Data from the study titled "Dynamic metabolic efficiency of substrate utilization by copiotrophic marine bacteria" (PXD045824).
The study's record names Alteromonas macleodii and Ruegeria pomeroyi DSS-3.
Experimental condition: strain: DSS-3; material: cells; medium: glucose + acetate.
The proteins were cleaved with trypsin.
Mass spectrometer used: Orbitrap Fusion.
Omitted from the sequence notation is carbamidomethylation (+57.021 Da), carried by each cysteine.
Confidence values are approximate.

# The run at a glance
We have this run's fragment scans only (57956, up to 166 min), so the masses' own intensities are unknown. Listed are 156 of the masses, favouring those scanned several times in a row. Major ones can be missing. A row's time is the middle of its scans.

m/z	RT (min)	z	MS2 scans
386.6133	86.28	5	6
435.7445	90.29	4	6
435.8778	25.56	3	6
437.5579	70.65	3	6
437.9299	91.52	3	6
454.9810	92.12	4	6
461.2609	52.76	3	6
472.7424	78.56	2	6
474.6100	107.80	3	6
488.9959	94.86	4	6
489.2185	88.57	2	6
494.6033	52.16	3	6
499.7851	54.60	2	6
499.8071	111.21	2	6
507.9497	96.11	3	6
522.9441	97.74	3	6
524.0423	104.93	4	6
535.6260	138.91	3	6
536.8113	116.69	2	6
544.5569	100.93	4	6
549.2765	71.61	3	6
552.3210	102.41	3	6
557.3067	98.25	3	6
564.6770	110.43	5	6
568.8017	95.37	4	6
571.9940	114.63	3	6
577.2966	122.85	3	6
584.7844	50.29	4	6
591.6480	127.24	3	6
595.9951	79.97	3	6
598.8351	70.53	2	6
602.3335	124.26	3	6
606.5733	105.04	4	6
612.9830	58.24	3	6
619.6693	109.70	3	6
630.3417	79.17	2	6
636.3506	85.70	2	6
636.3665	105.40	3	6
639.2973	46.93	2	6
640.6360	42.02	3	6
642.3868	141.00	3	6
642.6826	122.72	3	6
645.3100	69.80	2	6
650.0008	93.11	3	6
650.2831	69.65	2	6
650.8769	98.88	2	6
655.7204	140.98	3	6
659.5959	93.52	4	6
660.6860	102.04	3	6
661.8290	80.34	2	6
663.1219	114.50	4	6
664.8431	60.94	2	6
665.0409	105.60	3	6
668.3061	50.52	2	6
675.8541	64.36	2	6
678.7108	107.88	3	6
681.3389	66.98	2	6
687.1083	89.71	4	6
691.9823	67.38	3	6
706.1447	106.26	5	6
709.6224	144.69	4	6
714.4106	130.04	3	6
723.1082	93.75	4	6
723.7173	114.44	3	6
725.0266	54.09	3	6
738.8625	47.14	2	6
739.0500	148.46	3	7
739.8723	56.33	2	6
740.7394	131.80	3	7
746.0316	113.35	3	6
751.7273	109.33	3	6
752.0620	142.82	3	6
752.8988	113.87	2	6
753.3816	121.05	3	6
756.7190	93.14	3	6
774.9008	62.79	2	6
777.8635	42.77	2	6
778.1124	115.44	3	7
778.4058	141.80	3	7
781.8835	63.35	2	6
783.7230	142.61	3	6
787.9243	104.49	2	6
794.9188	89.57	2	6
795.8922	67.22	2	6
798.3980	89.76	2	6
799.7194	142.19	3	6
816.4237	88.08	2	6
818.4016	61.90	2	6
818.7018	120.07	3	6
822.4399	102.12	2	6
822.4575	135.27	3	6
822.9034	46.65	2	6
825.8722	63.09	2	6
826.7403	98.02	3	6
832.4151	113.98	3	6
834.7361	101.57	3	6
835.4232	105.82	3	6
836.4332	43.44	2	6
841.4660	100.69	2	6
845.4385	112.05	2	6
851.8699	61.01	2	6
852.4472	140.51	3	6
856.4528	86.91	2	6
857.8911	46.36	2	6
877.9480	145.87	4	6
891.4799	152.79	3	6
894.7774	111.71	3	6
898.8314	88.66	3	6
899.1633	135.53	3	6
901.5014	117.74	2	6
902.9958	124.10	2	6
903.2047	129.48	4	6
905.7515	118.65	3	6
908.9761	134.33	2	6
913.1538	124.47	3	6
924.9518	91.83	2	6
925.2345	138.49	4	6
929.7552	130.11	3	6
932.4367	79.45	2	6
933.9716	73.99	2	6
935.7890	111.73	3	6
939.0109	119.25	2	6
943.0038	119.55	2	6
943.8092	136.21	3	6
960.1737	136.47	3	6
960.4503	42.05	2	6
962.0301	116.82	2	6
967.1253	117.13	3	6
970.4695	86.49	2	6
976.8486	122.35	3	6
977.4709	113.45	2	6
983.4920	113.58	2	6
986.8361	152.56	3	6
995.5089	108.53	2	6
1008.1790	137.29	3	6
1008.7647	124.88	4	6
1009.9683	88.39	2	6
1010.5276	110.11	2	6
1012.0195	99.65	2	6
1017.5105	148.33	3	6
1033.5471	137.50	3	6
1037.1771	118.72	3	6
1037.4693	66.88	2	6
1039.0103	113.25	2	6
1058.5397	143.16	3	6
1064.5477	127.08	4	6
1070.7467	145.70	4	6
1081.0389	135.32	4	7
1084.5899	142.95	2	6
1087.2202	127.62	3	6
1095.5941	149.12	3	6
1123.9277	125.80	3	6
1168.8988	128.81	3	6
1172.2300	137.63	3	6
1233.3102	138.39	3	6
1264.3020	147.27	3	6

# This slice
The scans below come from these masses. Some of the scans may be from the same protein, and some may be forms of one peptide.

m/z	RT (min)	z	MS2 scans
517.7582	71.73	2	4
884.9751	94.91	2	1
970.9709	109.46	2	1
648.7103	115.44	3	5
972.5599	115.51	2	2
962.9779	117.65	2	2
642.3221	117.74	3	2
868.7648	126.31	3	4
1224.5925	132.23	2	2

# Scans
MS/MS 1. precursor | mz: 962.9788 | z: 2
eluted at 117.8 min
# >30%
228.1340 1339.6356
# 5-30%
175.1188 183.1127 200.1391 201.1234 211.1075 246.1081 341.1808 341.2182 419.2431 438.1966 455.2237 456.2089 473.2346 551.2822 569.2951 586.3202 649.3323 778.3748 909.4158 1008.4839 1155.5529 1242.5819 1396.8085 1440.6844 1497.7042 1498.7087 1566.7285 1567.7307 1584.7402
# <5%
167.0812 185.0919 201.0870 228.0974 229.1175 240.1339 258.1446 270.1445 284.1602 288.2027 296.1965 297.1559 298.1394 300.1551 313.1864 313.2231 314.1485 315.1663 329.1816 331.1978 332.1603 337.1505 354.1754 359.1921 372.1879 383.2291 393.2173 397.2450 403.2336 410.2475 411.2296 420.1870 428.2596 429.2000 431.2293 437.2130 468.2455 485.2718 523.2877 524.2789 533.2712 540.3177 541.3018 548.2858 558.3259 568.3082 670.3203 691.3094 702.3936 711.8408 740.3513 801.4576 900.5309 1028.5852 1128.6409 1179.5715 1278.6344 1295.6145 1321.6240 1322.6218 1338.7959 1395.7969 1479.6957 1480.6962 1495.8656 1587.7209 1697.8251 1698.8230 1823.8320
Call: LNISGTPSFVMETEMLR (confident)
From: 27 kDa outer membrane protein, putative (SPO2591, Q5LQA2)
Peaks accounted for:
- 175.1188: y1
- 288.2027: y2
- 419.2431: y3
- 548.2858: y4
- 649.3323: y5
- 778.3748: y6
- 909.4158: y7
- 1008.4839: y8
- 1155.5529: y9
- 1242.5819: y10
- 1339.6356: y11
- 670.3203: y11(2+)
- 1440.6844: y12
- 1497.7042: y13
- 1584.7402: y14
- 1697.8251: y15
- 228.1340: b2
- 341.2182: b3
- 485.2718: b5
- 586.3202: b6
- 1321.6240: y11-H2O
- 1322.6218: y11-NH3
- 711.8408: y12-H2O(2+)
- 1479.6957: y13-H2O
- 740.3513: y13-H2O(2+)
- 1566.7285: y14-H2O
- 211.1075: b2-NH3
- 468.2455: b5-NH3
- 568.3082: b6-H2O
- 569.2951: b6-NH3
- 200.1391: a2
- 313.2231: a3
- 558.3259: a6
- 167.0812: int(PS-H2O)
- 183.1127: int(IS-H2O)
- 185.0919: int(PS)
- 201.1234: int(IS)
- 228.0974: int(SGT-H2O)
- 240.1339: int(ISG-H2O)
- 246.1081: int(SGT)
- 258.1446: int(ISG)
- 297.1559: int(NIS-H2O)
- 314.1485: int(PSF-H2O)
- 315.1663: int(NIS)
- 332.1603: int(PSF)
- 359.1921: int(ISGT)
- 372.1879: int(NISG)
- 431.2293: int(PSFV)
- 691.3094: int(PSFVME)
- 1480.6962: y13-H2O 13C
- 1498.7087: y13 13C
- 1567.7307: y14-H2O 13C
- 1698.8230: y15 13C
Probably mixed in: VEAEVGPIDIVVANAGITR (2+), giving b2 229.1175, b3 300.1551, b4 429.2000, y7 702.3936, y8 801.4576, y9 900.5309, y11 1128.6409, y14 1395.7969

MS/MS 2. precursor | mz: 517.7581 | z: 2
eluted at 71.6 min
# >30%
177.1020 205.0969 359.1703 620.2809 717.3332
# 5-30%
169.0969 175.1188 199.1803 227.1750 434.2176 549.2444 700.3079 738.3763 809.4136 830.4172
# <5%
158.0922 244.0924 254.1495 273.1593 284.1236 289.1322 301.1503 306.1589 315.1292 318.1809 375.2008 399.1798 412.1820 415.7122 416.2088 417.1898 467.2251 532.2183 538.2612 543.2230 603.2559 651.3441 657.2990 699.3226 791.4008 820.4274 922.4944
Call: GFLPADQMR (confident)
From: 27 kDa outer membrane protein, putative (SPO2591, Q5LQA2)
Peaks accounted for:
- 175.1188: y1
- 306.1589: y2
- 434.2176: y3
- 549.2444: y4
- 620.2809: y5
- 717.3332: y6
- 359.1703: y6(2+)
- 830.4172: y7
- 415.7122: y7(2+)
- 205.0969: b2
- 318.1809: b3
- 158.0922: y1-NH3
- 289.1322: y2-NH3
- 416.2088: y3-H2O
- 417.1898: y3-NH3
- 532.2183: y4-NH3
- 603.2559: y5-NH3
- 699.3226: y6-H2O
- 700.3079: y6-NH3
- 177.1020: a2
- 169.0969: int(PA)
- 244.0924: int(DQ)
- 284.1236: int(PAD)
- 315.1292: int(ADQ)
- 412.1820: int(PADQ)
- 543.2230: int(PADQM)
Probably mixed in: LLASIYAER (2+), giving b2 227.1750, y3 375.2008, y4 538.2612, y5 651.3441, y6 738.3763, y7 809.4136, y8 922.4944

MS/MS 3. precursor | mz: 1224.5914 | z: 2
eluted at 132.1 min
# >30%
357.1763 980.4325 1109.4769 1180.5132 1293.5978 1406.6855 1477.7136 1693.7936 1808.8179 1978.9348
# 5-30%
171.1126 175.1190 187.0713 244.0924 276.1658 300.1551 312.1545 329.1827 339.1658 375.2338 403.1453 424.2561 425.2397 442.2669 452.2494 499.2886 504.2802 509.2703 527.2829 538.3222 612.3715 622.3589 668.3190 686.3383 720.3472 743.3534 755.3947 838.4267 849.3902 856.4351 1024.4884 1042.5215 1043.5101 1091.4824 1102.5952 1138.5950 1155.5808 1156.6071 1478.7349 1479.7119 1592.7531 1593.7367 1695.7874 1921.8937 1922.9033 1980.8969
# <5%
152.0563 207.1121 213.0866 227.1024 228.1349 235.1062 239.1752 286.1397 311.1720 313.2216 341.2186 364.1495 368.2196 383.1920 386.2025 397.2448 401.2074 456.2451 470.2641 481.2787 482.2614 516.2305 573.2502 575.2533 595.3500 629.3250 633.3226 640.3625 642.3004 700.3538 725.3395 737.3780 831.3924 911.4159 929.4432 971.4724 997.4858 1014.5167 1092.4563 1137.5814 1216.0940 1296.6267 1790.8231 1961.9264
Call: IGEGLGLDTDAILAEMESEEVTR (confident)
From: 27 kDa outer membrane protein, putative (SPO2591, Q5LQA2)
Peaks accounted for:
- 175.1190: y1
- 276.1658: y2
- 375.2338: y3
- 504.2802: y4
- 633.3226: y5
- 720.3472: y6
- 849.3902: y7
- 980.4325: y8
- 1109.4769: y9
- 1180.5132: y10
- 1293.5978: y11
- 1406.6855: y12
- 1477.7136: y13
- 1592.7531: y14
- 1693.7936: y15
- 1808.8179: y16
- 1921.8937: y17
- 1978.9348: y18
- 171.1126: b2
- 300.1551: b3
- 357.1763: b4
- 470.2641: b5
- 527.2829: b6
- 640.3625: b7
- 755.3947: b8
- 856.4351: b9
- 971.4724: b10
- 1042.5215: b11
- 1155.5808: b12
- 831.3924: y7-H2O
- 1091.4824: y9-H2O
- 1092.4563: y9-NH3
- 1790.8231: y16-H2O
- 1961.9264: y18-NH3
- 339.1658: b4-H2O
- 452.2494: b5-H2O
- 509.2703: b6-H2O
- 622.3589: b7-H2O
- 737.3780: b8-H2O
- 838.4267: b9-H2O
- 1024.4884: b11-H2O
- 1137.5814: b12-H2O
- 329.1827: a4
- 442.2669: a5
- 499.2886: a6
- 612.3715: a7
- 1216.0940: precursor-NH3(2+)
- 187.0713: int(GE)
- 228.1349: int(GLG)
- 244.0924: int(GEG)
- 286.1397: int(GLD)
- 341.2186: int(GLGL)
- 403.1453: int(DTDA)
- 1922.9033: y17 13C

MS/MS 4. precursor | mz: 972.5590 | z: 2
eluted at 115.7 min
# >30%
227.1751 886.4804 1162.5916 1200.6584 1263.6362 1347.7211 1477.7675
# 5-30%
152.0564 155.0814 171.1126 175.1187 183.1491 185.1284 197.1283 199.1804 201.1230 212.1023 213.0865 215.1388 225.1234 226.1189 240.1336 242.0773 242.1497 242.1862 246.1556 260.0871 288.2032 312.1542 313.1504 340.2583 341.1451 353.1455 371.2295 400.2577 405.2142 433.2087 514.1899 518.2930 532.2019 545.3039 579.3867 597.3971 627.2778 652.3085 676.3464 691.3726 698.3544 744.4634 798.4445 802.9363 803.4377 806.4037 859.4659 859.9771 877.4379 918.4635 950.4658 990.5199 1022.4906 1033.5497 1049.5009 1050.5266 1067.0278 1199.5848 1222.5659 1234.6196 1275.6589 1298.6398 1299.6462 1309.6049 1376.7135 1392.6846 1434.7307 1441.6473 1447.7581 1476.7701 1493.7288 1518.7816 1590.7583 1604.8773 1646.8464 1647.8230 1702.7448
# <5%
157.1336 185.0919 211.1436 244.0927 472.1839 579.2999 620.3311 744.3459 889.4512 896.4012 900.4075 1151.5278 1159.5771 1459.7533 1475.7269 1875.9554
Call: LIIKEFPILGEASLASSR (confident)
From: 27 kDa outer membrane protein, putative (SPO2591, Q5LQA2)
Peaks accounted for:
- 175.1187: y1
- 620.3311: y6
- 691.3726: y7
- 877.4379: y9
- 990.5199: y10
- 1200.6584: y12
- 1347.7211: y13
- 1476.7701: y14
- 1604.8773: y15
- 802.9363: y15(2+)
- 859.4659: y16(2+)
- 227.1751: b2
- 340.2583: b3
- 597.3971: b5
- 744.4634: b6
- 1459.7533: y14-NH3
- 579.3867: b5-H2O
- 199.1804: a2
- 371.2295: int(IKE)
- 405.2142: int(KEF)
- 518.2930: int(IKEF)
- 803.4377: y15(2+) 13C
- 1477.7675: y14 13C

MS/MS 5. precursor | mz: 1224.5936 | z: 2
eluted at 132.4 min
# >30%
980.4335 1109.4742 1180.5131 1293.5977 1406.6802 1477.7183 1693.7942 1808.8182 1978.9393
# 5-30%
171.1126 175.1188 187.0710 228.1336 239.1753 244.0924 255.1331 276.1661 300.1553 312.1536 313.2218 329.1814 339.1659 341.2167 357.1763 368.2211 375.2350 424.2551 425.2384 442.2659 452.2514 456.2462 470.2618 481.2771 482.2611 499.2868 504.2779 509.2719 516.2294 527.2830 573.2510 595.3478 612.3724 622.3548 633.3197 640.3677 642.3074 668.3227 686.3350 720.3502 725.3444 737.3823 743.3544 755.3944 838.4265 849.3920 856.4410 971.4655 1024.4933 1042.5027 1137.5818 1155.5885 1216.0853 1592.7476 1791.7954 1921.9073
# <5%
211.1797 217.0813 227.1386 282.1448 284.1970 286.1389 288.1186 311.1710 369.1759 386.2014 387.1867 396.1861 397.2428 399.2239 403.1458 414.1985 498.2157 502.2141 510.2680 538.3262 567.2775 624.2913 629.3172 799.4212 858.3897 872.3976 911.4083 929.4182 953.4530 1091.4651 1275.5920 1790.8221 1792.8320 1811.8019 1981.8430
The same precursor as scan 3 and at about the same time. The peaks in common include that scan's y11, y12, y13, y14, y15, y16, y17 and y18.
Call: IGEGLGLDTDAILAEMESEEVTR (confident)
From: 27 kDa outer membrane protein, putative (SPO2591, Q5LQA2)
Peaks accounted for:
- 175.1188: y1
- 276.1661: y2
- 375.2350: y3
- 504.2779: y4
- 633.3197: y5
- 720.3502: y6
- 849.3920: y7
- 980.4335: y8
- 1109.4742: y9
- 1180.5131: y10
- 1293.5977: y11
- 1406.6802: y12
- 1477.7183: y13
- 1592.7476: y14
- 1693.7942: y15
- 1808.8182: y16
- 1921.9073: y17
- 1978.9393: y18
- 171.1126: b2
- 300.1553: b3
- 357.1763: b4
- 470.2618: b5
- 527.2830: b6
- 640.3677: b7
- 755.3944: b8
- 856.4410: b9
- 971.4655: b10
- 1042.5027: b11
- 1155.5885: b12
- 1091.4651: y9-H2O
- 1275.5920: y11-H2O
- 1790.8221: y16-H2O
- 1791.7954: y16-NH3
- 282.1448: b3-H2O
- 339.1659: b4-H2O
- 452.2514: b5-H2O
- 509.2719: b6-H2O
- 622.3548: b7-H2O
- 737.3823: b8-H2O
- 838.4265: b9-H2O
- 953.4530: b10-H2O
- 1024.4933: b11-H2O
- 1137.5818: b12-H2O
- 329.1814: a4
- 442.2659: a5
- 499.2868: a6
- 612.3724: a7
- 1216.0853: precursor-NH3(2+)
- 187.0710: int(GE)
- 217.0813: int(DT)
- 228.1336: int(GLG)
- 244.0924: int(GEG)
- 284.1970: int(LGL)
- 286.1389: int(GLD)
- 288.1186: int(TDA)
- 341.2167: int(GLGL)
- 387.1867: int(GLDT)
- 399.2239: int(LGLD)
- 403.1458: int(DTDA)

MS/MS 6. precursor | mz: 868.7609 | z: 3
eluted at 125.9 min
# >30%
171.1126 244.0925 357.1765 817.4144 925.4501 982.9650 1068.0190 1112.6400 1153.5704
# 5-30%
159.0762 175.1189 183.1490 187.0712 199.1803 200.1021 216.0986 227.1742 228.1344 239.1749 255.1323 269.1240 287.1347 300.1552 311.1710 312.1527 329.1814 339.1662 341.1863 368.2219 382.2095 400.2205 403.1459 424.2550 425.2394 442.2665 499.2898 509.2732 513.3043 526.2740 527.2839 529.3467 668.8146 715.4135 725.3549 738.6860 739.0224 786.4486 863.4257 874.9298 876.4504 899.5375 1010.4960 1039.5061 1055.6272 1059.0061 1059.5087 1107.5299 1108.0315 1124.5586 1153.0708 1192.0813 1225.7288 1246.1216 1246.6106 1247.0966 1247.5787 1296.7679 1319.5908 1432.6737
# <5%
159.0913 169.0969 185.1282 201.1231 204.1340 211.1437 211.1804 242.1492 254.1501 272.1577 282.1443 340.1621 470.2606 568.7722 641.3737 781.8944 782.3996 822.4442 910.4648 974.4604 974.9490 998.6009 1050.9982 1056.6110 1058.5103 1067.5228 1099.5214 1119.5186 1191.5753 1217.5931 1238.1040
Relative to scan 5, the neutral mass is about 156.09 Da heavier. Recurring here: that scan's b2, b3, b4, b5, b6 and y1. Shifted by that mass: that scan's y6 to 876.4504 (y7 here).
Call: IGEGLGLDTDAILAEMESEEVTRR (probable)
From: 27 kDa outer membrane protein, putative (SPO2591, Q5LQA2)
Peaks accounted for:
- 175.1189: y1
- 876.4504: y7
- 568.7722: y9(2+)
- 668.8146: y11(2+)
- 725.3549: y12(2+)
- 781.8944: y13(2+)
- 817.4144: y14(2+)
- 874.9298: y15(2+)
- 925.4501: y16(2+)
- 982.9650: y17(2+)
- 1039.5061: y18(2+)
- 1068.0190: y19(2+)
- 1124.5586: y20(2+)
- 1153.0708: y21(2+)
- 1217.5931: y22(2+)
- 171.1126: b2
- 300.1552: b3
- 357.1765: b4
- 470.2606: b5
- 527.2839: b6
- 1119.5186: y9-NH3
- 1247.5787: y10-H2O
- 1319.5908: y11-NH3
- 1432.6737: y12-NH3
- 974.4604: y17-NH3(2+)
- 1059.0061: y19-H2O(2+)
- 1059.5087: y19-NH3(2+)
- 282.1443: b3-H2O
- 339.1662: b4-H2O
- 509.2732: b6-H2O
- 272.1577: a3
- 329.1814: a4
- 499.2898: a6
- 159.0762: int(GE-CO)
- 185.1282: int(AI)
- 187.0712: int(GE)
- 201.1231: int(VT)
- 228.1344: int(GLG)
- 244.0925: int(GEG)
- 403.1459: int(DTDA)
- 782.3996: y13(2+) 13C
- 1153.5704: y21(2+) 13C
Probably mixed in: LLSQALGGVLAADAVALR (2+), giving b2 227.1742, b4 442.2665, b5 513.3043, y5 529.3467, y7 715.4135, y8 786.4486, y10 998.6009, y11 1055.6272, y12 1112.6400, y13 1225.7288, y14 1296.7679

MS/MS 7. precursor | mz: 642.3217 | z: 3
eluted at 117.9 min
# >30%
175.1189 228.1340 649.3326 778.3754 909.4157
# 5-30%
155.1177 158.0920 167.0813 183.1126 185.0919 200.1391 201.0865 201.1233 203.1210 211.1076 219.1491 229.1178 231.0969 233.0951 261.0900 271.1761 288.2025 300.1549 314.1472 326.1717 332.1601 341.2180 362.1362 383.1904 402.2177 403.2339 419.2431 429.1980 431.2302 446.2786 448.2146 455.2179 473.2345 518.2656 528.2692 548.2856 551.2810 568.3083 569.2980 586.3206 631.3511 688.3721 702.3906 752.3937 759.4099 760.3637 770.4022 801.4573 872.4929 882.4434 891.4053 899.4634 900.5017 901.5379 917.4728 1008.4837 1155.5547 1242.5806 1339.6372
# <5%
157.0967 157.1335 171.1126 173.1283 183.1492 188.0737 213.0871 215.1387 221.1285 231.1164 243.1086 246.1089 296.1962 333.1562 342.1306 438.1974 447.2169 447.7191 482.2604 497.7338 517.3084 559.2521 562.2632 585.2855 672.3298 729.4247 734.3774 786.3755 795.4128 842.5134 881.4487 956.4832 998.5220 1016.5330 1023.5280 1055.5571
The same neutral mass as scan 1, in a different charge state and at about the same time. Recurring here: scan 1's y4, y5, y6, y7, y8, y9, y10 and y11.
Call: LNISGTPSFVMETEMLR (confident)
From: 27 kDa outer membrane protein, putative (SPO2591, Q5LQA2)
Peaks accounted for:
- 175.1189: y1
- 288.2025: y2
- 419.2431: y3
- 548.2856: y4
- 649.3326: y5
- 778.3754: y6
- 909.4157: y7
- 1008.4837: y8
- 1155.5547: y9
- 1242.5806: y10
- 1339.6372: y11
- 228.1340: b2
- 341.2180: b3
- 586.3206: b6
- 770.4022: b8
- 917.4728: b9
- 1016.5330: b10
- 158.0920: y1-NH3
- 271.1761: y2-NH3
- 402.2177: y3-NH3
- 760.3637: y6-H2O
- 891.4053: y7-H2O
- 211.1076: b2-NH3
- 568.3083: b6-H2O
- 569.2980: b6-NH3
- 752.3937: b8-H2O
- 899.4634: b9-H2O
- 998.5220: b10-H2O
- 200.1391: a2
- 157.0967: int(PS-CO)
- 167.0813: int(PS-H2O)
- 173.1283: int(IS-CO)
- 183.1126: int(IS-H2O)
- 185.0919: int(PS)
- 201.1233: int(IS)
- 203.1210: int(VM-CO)
- 213.0871: int(ET-H2O)
- 231.0969: int(ET)
- 231.1164: int(VM)
- 233.0951: int(ME-CO)
- 246.1089: int(SGT)
- 261.0900: int(ME)
- 314.1472: int(PSF-H2O)
- 332.1601: int(PSF)
- 362.1362: int(MET)
- 431.2302: int(PSFV)
Probably mixed in: VEAEVGPIDIVVANAGITR (3+), giving b2 229.1178, b3 300.1549, b4 429.1980, y5 517.3084, b5 528.2692, b6 585.2855, y6 631.3511, y7 702.3906, y8 801.4573, b10 1023.5280

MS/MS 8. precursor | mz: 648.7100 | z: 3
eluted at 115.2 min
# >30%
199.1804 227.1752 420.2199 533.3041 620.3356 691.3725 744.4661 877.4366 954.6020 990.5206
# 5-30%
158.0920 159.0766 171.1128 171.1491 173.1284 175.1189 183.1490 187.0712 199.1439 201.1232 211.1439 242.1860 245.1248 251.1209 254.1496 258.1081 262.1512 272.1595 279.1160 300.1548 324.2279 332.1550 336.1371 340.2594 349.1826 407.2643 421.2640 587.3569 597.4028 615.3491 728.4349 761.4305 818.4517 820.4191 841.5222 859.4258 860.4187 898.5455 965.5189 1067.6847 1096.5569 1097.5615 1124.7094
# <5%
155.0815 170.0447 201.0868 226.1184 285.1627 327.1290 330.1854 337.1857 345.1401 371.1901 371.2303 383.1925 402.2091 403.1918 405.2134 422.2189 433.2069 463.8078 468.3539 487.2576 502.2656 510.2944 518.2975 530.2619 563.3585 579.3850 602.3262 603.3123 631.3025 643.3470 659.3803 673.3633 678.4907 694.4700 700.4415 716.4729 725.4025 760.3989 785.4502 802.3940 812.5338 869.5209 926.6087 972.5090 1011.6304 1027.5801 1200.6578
Same neutral mass as scan 4, at another charge and at about the same time. Recurring here: scan 4's b5, b6, y1, y6, y7, y9, y10 and y12.
Call: LIIKEFPILGEASLASSR (confident)
From: 27 kDa outer membrane protein, putative (SPO2591, Q5LQA2)
Peaks accounted for:
- 175.1189: y1
- 262.1512: y2
- 349.1826: y3
- 420.2199: y4
- 533.3041: y5
- 620.3356: y6
- 691.3725: y7
- 820.4191: y8
- 877.4366: y9
- 990.5206: y10
- 1200.6578: y12
- 227.1752: b2
- 340.2594: b3
- 468.3539: b4
- 597.4028: b5
- 744.4661: b6
- 841.5222: b7
- 421.2640: b7(2+)
- 954.6020: b8
- 1067.6847: b9
- 1124.7094: b10
- 158.0920: y1-NH3
- 245.1248: y2-NH3
- 332.1550: y3-NH3
- 402.2091: y4-H2O
- 403.1918: y4-NH3
- 602.3262: y6-H2O
- 603.3123: y6-NH3
- 673.3633: y7-H2O
- 337.1857: y7-H2O(2+)
- 859.4258: y9-H2O
- 860.4187: y9-NH3
- 972.5090: y10-H2O
- 579.3850: b5-H2O
- 199.1804: a2
- 716.4729: a6
- 926.6087: a8
- 159.0766: int(AS)
- 171.1128: int(LG)
- 173.1284: int(SL-CO)
- 183.1490: int(PI-CO)
- 187.0712: int(GE)
- 201.0868: int(EA)
- 201.1232: int(SL)
- 211.1439: int(PI)
- 242.1860: int(IK)
- 254.1496: int(ASL-H2O)
- 258.1081: int(GEA)
- 272.1595: int(ASL)
- 300.1548: int(LGE)
- 324.2279: int(PIL)
- 345.1401: int(GEAS)
- 371.1901: int(LGEA)
- 371.2303: int(IKE)
- 405.2134: int(KEF)
- 487.2576: int(EFPI)
- 502.2656: int(KEFP)
- 510.2944: int(PILGE)
- 518.2975: int(IKEF)
Probably mixed in: VVMFGLPGAFTR (2+), giving b2 199.1439, b3 330.1854, y7 761.4305, y8 818.4517, y9 965.5189, y10 1096.5569

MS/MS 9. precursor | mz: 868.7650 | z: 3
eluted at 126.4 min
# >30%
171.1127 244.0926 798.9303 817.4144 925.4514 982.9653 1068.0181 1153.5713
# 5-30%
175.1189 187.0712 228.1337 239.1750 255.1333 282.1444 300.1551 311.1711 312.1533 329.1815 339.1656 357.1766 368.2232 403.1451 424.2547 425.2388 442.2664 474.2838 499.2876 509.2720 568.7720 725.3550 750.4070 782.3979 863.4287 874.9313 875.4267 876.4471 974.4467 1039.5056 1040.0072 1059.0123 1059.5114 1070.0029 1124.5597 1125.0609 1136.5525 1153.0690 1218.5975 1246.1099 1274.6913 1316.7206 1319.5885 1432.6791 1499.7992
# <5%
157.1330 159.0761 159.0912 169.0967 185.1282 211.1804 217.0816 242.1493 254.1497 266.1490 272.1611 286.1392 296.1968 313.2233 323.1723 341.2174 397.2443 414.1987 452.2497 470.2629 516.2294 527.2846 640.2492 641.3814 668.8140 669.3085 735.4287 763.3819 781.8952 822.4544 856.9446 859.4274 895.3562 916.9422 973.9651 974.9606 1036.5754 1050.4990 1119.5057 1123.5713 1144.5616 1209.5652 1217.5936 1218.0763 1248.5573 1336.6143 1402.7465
Same precursor as scan 6. The peaks in common include scan 6's y15(2+), y16(2+), y17(2+), y18(2+), y19(2+), y20(2+), y21(2+) and y22(2+).
Call: IGEGLGLDTDAILAEMESEEVTRR (confident)
From: 27 kDa outer membrane protein, putative (SPO2591, Q5LQA2)
Peaks accounted for:
- 175.1189: y1
- 876.4471: y7
- 568.7720: y9(2+)
- 1336.6143: y11
- 668.8140: y11(2+)
- 725.3550: y12(2+)
- 781.8952: y13(2+)
- 817.4144: y14(2+)
- 874.9313: y15(2+)
- 925.4514: y16(2+)
- 982.9653: y17(2+)
- 1039.5056: y18(2+)
- 1068.0181: y19(2+)
- 1124.5597: y20(2+)
- 1153.0690: y21(2+)
- 1217.5936: y22(2+)
- 1246.1099: y23(2+)
- 171.1127: b2
- 300.1551: b3
- 357.1766: b4
- 470.2629: b5
- 527.2846: b6
- 859.4274: y7-NH3
- 1119.5057: y9-NH3
- 1248.5573: y10-NH3
- 1319.5885: y11-NH3
- 1432.6791: y12-NH3
- 916.9422: y16-NH3(2+)
- 973.9651: y17-H2O(2+)
- 974.4467: y17-NH3(2+)
- 1059.0123: y19-H2O(2+)
- 1059.5114: y19-NH3(2+)
- 1144.5616: y21-NH3(2+)
- 282.1444: b3-H2O
- 339.1656: b4-H2O
- 452.2497: b5-H2O
- 509.2720: b6-H2O
- 272.1611: a3
- 329.1815: a4
- 442.2664: a5
- 499.2876: a6
- 157.1330: int(AI-CO)
- 159.0761: int(GE-CO)
- 185.1282: int(AI)
- 187.0712: int(GE)
- 217.0816: int(DT)
- 228.1337: int(GLG)
- 244.0926: int(GEG)
- 286.1392: int(GLD)
- 341.2174: int(GLGL)
- 403.1451: int(DTDA)
- 782.3979: y13(2+) 13C
- 875.4267: y15(2+) 13C
- 1040.0072: y18(2+) 13C
- 1125.0609: y20(2+) 13C
- 1153.5713: y21(2+) 13C

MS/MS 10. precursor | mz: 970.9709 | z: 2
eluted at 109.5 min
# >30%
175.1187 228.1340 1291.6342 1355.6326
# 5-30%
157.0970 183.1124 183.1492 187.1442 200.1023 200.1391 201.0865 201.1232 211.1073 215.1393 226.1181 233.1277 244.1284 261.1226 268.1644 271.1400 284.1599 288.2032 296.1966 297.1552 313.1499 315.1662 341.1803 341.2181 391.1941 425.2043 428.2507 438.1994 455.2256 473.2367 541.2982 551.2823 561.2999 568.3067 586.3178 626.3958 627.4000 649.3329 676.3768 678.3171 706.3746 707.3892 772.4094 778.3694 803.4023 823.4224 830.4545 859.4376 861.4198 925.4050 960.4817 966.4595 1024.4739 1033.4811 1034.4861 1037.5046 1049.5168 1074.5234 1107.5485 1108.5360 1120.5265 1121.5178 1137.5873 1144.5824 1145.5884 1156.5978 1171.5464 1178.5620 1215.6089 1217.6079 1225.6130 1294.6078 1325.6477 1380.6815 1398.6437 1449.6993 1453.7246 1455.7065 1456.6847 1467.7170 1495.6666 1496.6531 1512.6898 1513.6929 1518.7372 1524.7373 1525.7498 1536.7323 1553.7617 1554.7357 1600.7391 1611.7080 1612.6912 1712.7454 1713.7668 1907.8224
Compared with scan 7, this peptide measures about 15.98 Da heavier. The peaks in common include that scan's b2, b3, b6, y1, y2, y5 and y6. Moved by the same mass: scan 7's y7 to 925.4050, y8 to 1024.4739, y9 to 1171.5464, y11 to 1355.6326.
Call: LNISGTPSFVM[+15.9949]ETEMLR (probable)
From: 27 kDa outer membrane protein, putative (SPO2591, Q5LQA2)
Peaks accounted for:
- 175.1187: y1
- 288.2032: y2
- 649.3329: y5
- 778.3694: y6
- 925.4050: y7
- 1024.4739: y8
- 1171.5464: y9
- 1355.6326: y11
- 678.3171: y11(2+)
- 1456.6847: y12
- 1513.6929: y13
- 1600.7391: y14
- 228.1340: b2
- 341.2181: b3
- 428.2507: b4
- 586.3178: b6
- 960.4817: y8-CH4SO
- 1107.5485: y9-CH4SO
- 1291.6342: y11-CH4SO
- 1449.6993: y13-CH4SO
- 1536.7323: y14-CH4SO
- 211.1073: b2-NH3
- 568.3067: b6-H2O
- 200.1391: a2
- 297.1552: int(NIS-H2O)
- 315.1662: int(NIS)

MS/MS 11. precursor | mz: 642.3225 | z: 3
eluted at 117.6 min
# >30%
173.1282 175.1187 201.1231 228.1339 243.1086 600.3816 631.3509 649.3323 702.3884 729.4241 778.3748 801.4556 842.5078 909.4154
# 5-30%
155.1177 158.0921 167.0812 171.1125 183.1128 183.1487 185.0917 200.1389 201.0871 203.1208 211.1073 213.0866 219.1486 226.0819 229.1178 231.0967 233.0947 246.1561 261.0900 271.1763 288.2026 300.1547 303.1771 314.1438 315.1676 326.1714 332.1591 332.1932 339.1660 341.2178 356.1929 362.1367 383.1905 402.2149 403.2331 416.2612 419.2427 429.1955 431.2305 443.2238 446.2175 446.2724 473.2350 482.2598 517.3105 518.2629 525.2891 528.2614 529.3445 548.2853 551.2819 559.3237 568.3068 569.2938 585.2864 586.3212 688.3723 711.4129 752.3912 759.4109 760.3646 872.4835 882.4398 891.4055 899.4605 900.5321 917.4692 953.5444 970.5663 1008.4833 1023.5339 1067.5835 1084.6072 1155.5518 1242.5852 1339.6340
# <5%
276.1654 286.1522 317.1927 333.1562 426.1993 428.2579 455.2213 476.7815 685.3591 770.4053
The same precursor as scan 7 and at about the same time. Shared peaks include scan 7's y4, y5, y6, y7, y8, y9, y10 and y11.
Call: LNISGTPSFVMETEMLR (confident)
From: 27 kDa outer membrane protein, putative (SPO2591, Q5LQA2)
Peaks accounted for:
- 175.1187: y1
- 288.2026: y2
- 419.2427: y3
- 548.2853: y4
- 649.3323: y5
- 778.3748: y6
- 909.4154: y7
- 1008.4833: y8
- 1155.5518: y9
- 1242.5852: y10
- 1339.6340: y11
- 228.1339: b2
- 341.2178: b3
- 586.3212: b6
- 770.4053: b8
- 917.4692: b9
- 158.0921: y1-NH3
- 271.1763: y2-NH3
- 402.2149: y3-NH3
- 760.3646: y6-H2O
- 891.4055: y7-H2O
- 211.1073: b2-NH3
- 568.3068: b6-H2O
- 569.2938: b6-NH3
- 752.3912: b8-H2O
- 899.4605: b9-H2O
- 200.1389: a2
- 315.1676: int(NIS)
- 332.1591: int(PSF)
- 362.1367: int(MET)
- 431.2305: int(PSFV)
Probably mixed in: VEAEVGPIDIVVANAGITR (3+), giving b2 229.1178, y2 276.1654, b3 300.1547, b4 429.1955, y4 446.2724, y5 517.3105, b5 528.2614, b6 585.2864, y6 631.3509, y7 702.3884, y8 801.4556, b10 1023.5339

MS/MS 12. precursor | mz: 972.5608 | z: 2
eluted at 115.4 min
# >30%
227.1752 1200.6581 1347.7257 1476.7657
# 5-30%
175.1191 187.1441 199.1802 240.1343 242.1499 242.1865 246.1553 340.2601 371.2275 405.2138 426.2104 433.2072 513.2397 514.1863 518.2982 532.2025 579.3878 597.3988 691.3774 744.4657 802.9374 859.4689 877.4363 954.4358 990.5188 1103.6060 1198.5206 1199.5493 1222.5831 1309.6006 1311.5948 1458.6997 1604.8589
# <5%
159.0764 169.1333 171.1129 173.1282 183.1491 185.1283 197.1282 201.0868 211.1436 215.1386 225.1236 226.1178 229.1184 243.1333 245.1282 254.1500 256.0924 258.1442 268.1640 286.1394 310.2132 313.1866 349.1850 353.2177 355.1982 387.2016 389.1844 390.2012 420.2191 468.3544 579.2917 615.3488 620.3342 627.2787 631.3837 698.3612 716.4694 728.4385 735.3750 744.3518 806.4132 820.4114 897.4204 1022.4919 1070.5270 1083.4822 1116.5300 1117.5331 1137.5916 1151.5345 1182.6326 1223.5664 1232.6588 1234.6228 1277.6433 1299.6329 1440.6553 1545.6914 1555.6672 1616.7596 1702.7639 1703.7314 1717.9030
The same neutral mass as scan 8, at another charge and at about the same time. Recurring here: that scan's y3, y4, y6, y7, y8, y9, y10 and y12.
Call: LIIKEFPILGEASLASSR (confident)
From: 27 kDa outer membrane protein, putative (SPO2591, Q5LQA2)
Peaks accounted for:
- 175.1191: y1
- 349.1850: y3
- 420.2191: y4
- 620.3342: y6
- 691.3774: y7
- 820.4114: y8
- 877.4363: y9
- 990.5188: y10
- 1103.6060: y11
- 1200.6581: y12
- 1347.7257: y13
- 1476.7657: y14
- 1604.8589: y15
- 802.9374: y15(2+)
- 859.4689: y16(2+)
- 227.1752: b2
- 340.2601: b3
- 468.3544: b4
- 597.3988: b5
- 744.4657: b6
- 245.1282: y2-NH3
- 1182.6326: y12-H2O
- 579.3878: b5-H2O
- 199.1802: a2
- 716.4694: a6
- 159.0764: int(AS)
- 171.1129: int(LG)
- 183.1491: int(PI-CO)
- 185.1283: int(LA)
- 201.0868: int(EA)
- 211.1436: int(PI)
- 240.1343: int(KE-H2O)
- 242.1865: int(IK)
- 258.1442: int(KE)
- 353.2177: int(IKE-H2O)
- 371.2275: int(IKE)
- 387.2016: int(KEF-H2O)
- 405.2138: int(KEF)
- 518.2982: int(IKEF)

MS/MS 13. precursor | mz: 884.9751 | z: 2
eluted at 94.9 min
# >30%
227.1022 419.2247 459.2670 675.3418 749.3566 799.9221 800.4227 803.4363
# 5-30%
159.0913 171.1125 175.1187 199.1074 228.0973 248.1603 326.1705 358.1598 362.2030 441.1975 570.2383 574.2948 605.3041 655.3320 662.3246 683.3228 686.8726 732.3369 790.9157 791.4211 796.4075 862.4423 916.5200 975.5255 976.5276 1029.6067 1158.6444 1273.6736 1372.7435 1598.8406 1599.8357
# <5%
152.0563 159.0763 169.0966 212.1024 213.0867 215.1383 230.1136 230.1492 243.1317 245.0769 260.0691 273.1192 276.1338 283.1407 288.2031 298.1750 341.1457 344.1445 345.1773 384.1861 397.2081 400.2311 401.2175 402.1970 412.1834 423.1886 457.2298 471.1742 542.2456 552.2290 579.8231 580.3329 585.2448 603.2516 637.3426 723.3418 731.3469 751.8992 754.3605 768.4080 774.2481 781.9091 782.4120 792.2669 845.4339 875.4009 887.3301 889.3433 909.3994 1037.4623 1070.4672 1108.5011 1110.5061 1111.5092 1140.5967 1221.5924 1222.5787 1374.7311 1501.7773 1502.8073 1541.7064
Call: AVPEVDELLKTDGNIR (confident)
From: 27 kDa outer membrane protein, putative (SPO2591, Q5LQA2)
Peaks accounted for:
- 175.1187: y1
- 288.2031: y2
- 459.2670: y4
- 574.2948: y5
- 675.3418: y6
- 803.4363: y7
- 916.5200: y8
- 1029.6067: y9
- 1158.6444: y10
- 579.8231: y10(2+)
- 1273.6736: y11
- 637.3426: y11(2+)
- 1372.7435: y12
- 686.8726: y12(2+)
- 1501.7773: y13
- 1598.8406: y14
- 799.9221: y14(2+)
- 171.1125: b2
- 397.2081: b4
- 790.9157: y14-H2O(2+)
- 326.1705: int(VPE)
- 344.1445: int(EVD)
- 345.1773: int(KTD)
- 358.1598: int(DEL)
- 402.1970: int(KTDG)
- 441.1975: int(PEVD)
- 457.2298: int(VDEL)
- 570.2383: int(PEVDE)
- 683.3228: int(PEVDEL)
- 791.4211: y14-H2O(2+) 13C
- 800.4227: y14(2+) 13C
- 1599.8357: y14 13C
Probably mixed in: AAFQMLAQGEGTFQDR (2+), giving y6 723.3418, y8 909.3994, y9 1037.4623, y10 1108.5011, y11 1221.5924

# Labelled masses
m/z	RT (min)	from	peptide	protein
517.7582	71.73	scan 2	GFLPADQMR	27 kDa outer membrane protein, putative (Q5LQA2)
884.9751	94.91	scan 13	AVPEVDELLKTDGNIR	27 kDa outer membrane protein, putative (Q5LQA2)
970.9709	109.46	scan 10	LNISGTPSFVM[+15.9949]ETEMLR	27 kDa outer membrane protein, putative (Q5LQA2)
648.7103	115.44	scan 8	LIIKEFPILGEASLASSR	27 kDa outer membrane protein, putative (Q5LQA2)
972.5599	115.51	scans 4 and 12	LIIKEFPILGEASLASSR	27 kDa outer membrane protein, putative (Q5LQA2)
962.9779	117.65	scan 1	LNISGTPSFVMETEMLR	27 kDa outer membrane protein, putative (Q5LQA2)
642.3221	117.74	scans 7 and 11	LNISGTPSFVMETEMLR	27 kDa outer membrane protein, putative (Q5LQA2)
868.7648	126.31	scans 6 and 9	IGEGLGLDTDAILAEMESEEVTRR	27 kDa outer membrane protein, putative (Q5LQA2)
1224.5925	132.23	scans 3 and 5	IGEGLGLDTDAILAEMESEEVTR	27 kDa outer membrane protein, putative (Q5LQA2)

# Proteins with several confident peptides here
- Scans 1, 2, 3, 4, 5, 6, 7, 8, 9, 10, 11, 12 and 13: 6 peptides of 27 kDa outer membrane protein, putative (SPO2591, Q5LQA2). These scans cover residues 113-146, 182-205 and 216-241 of its 252 residues.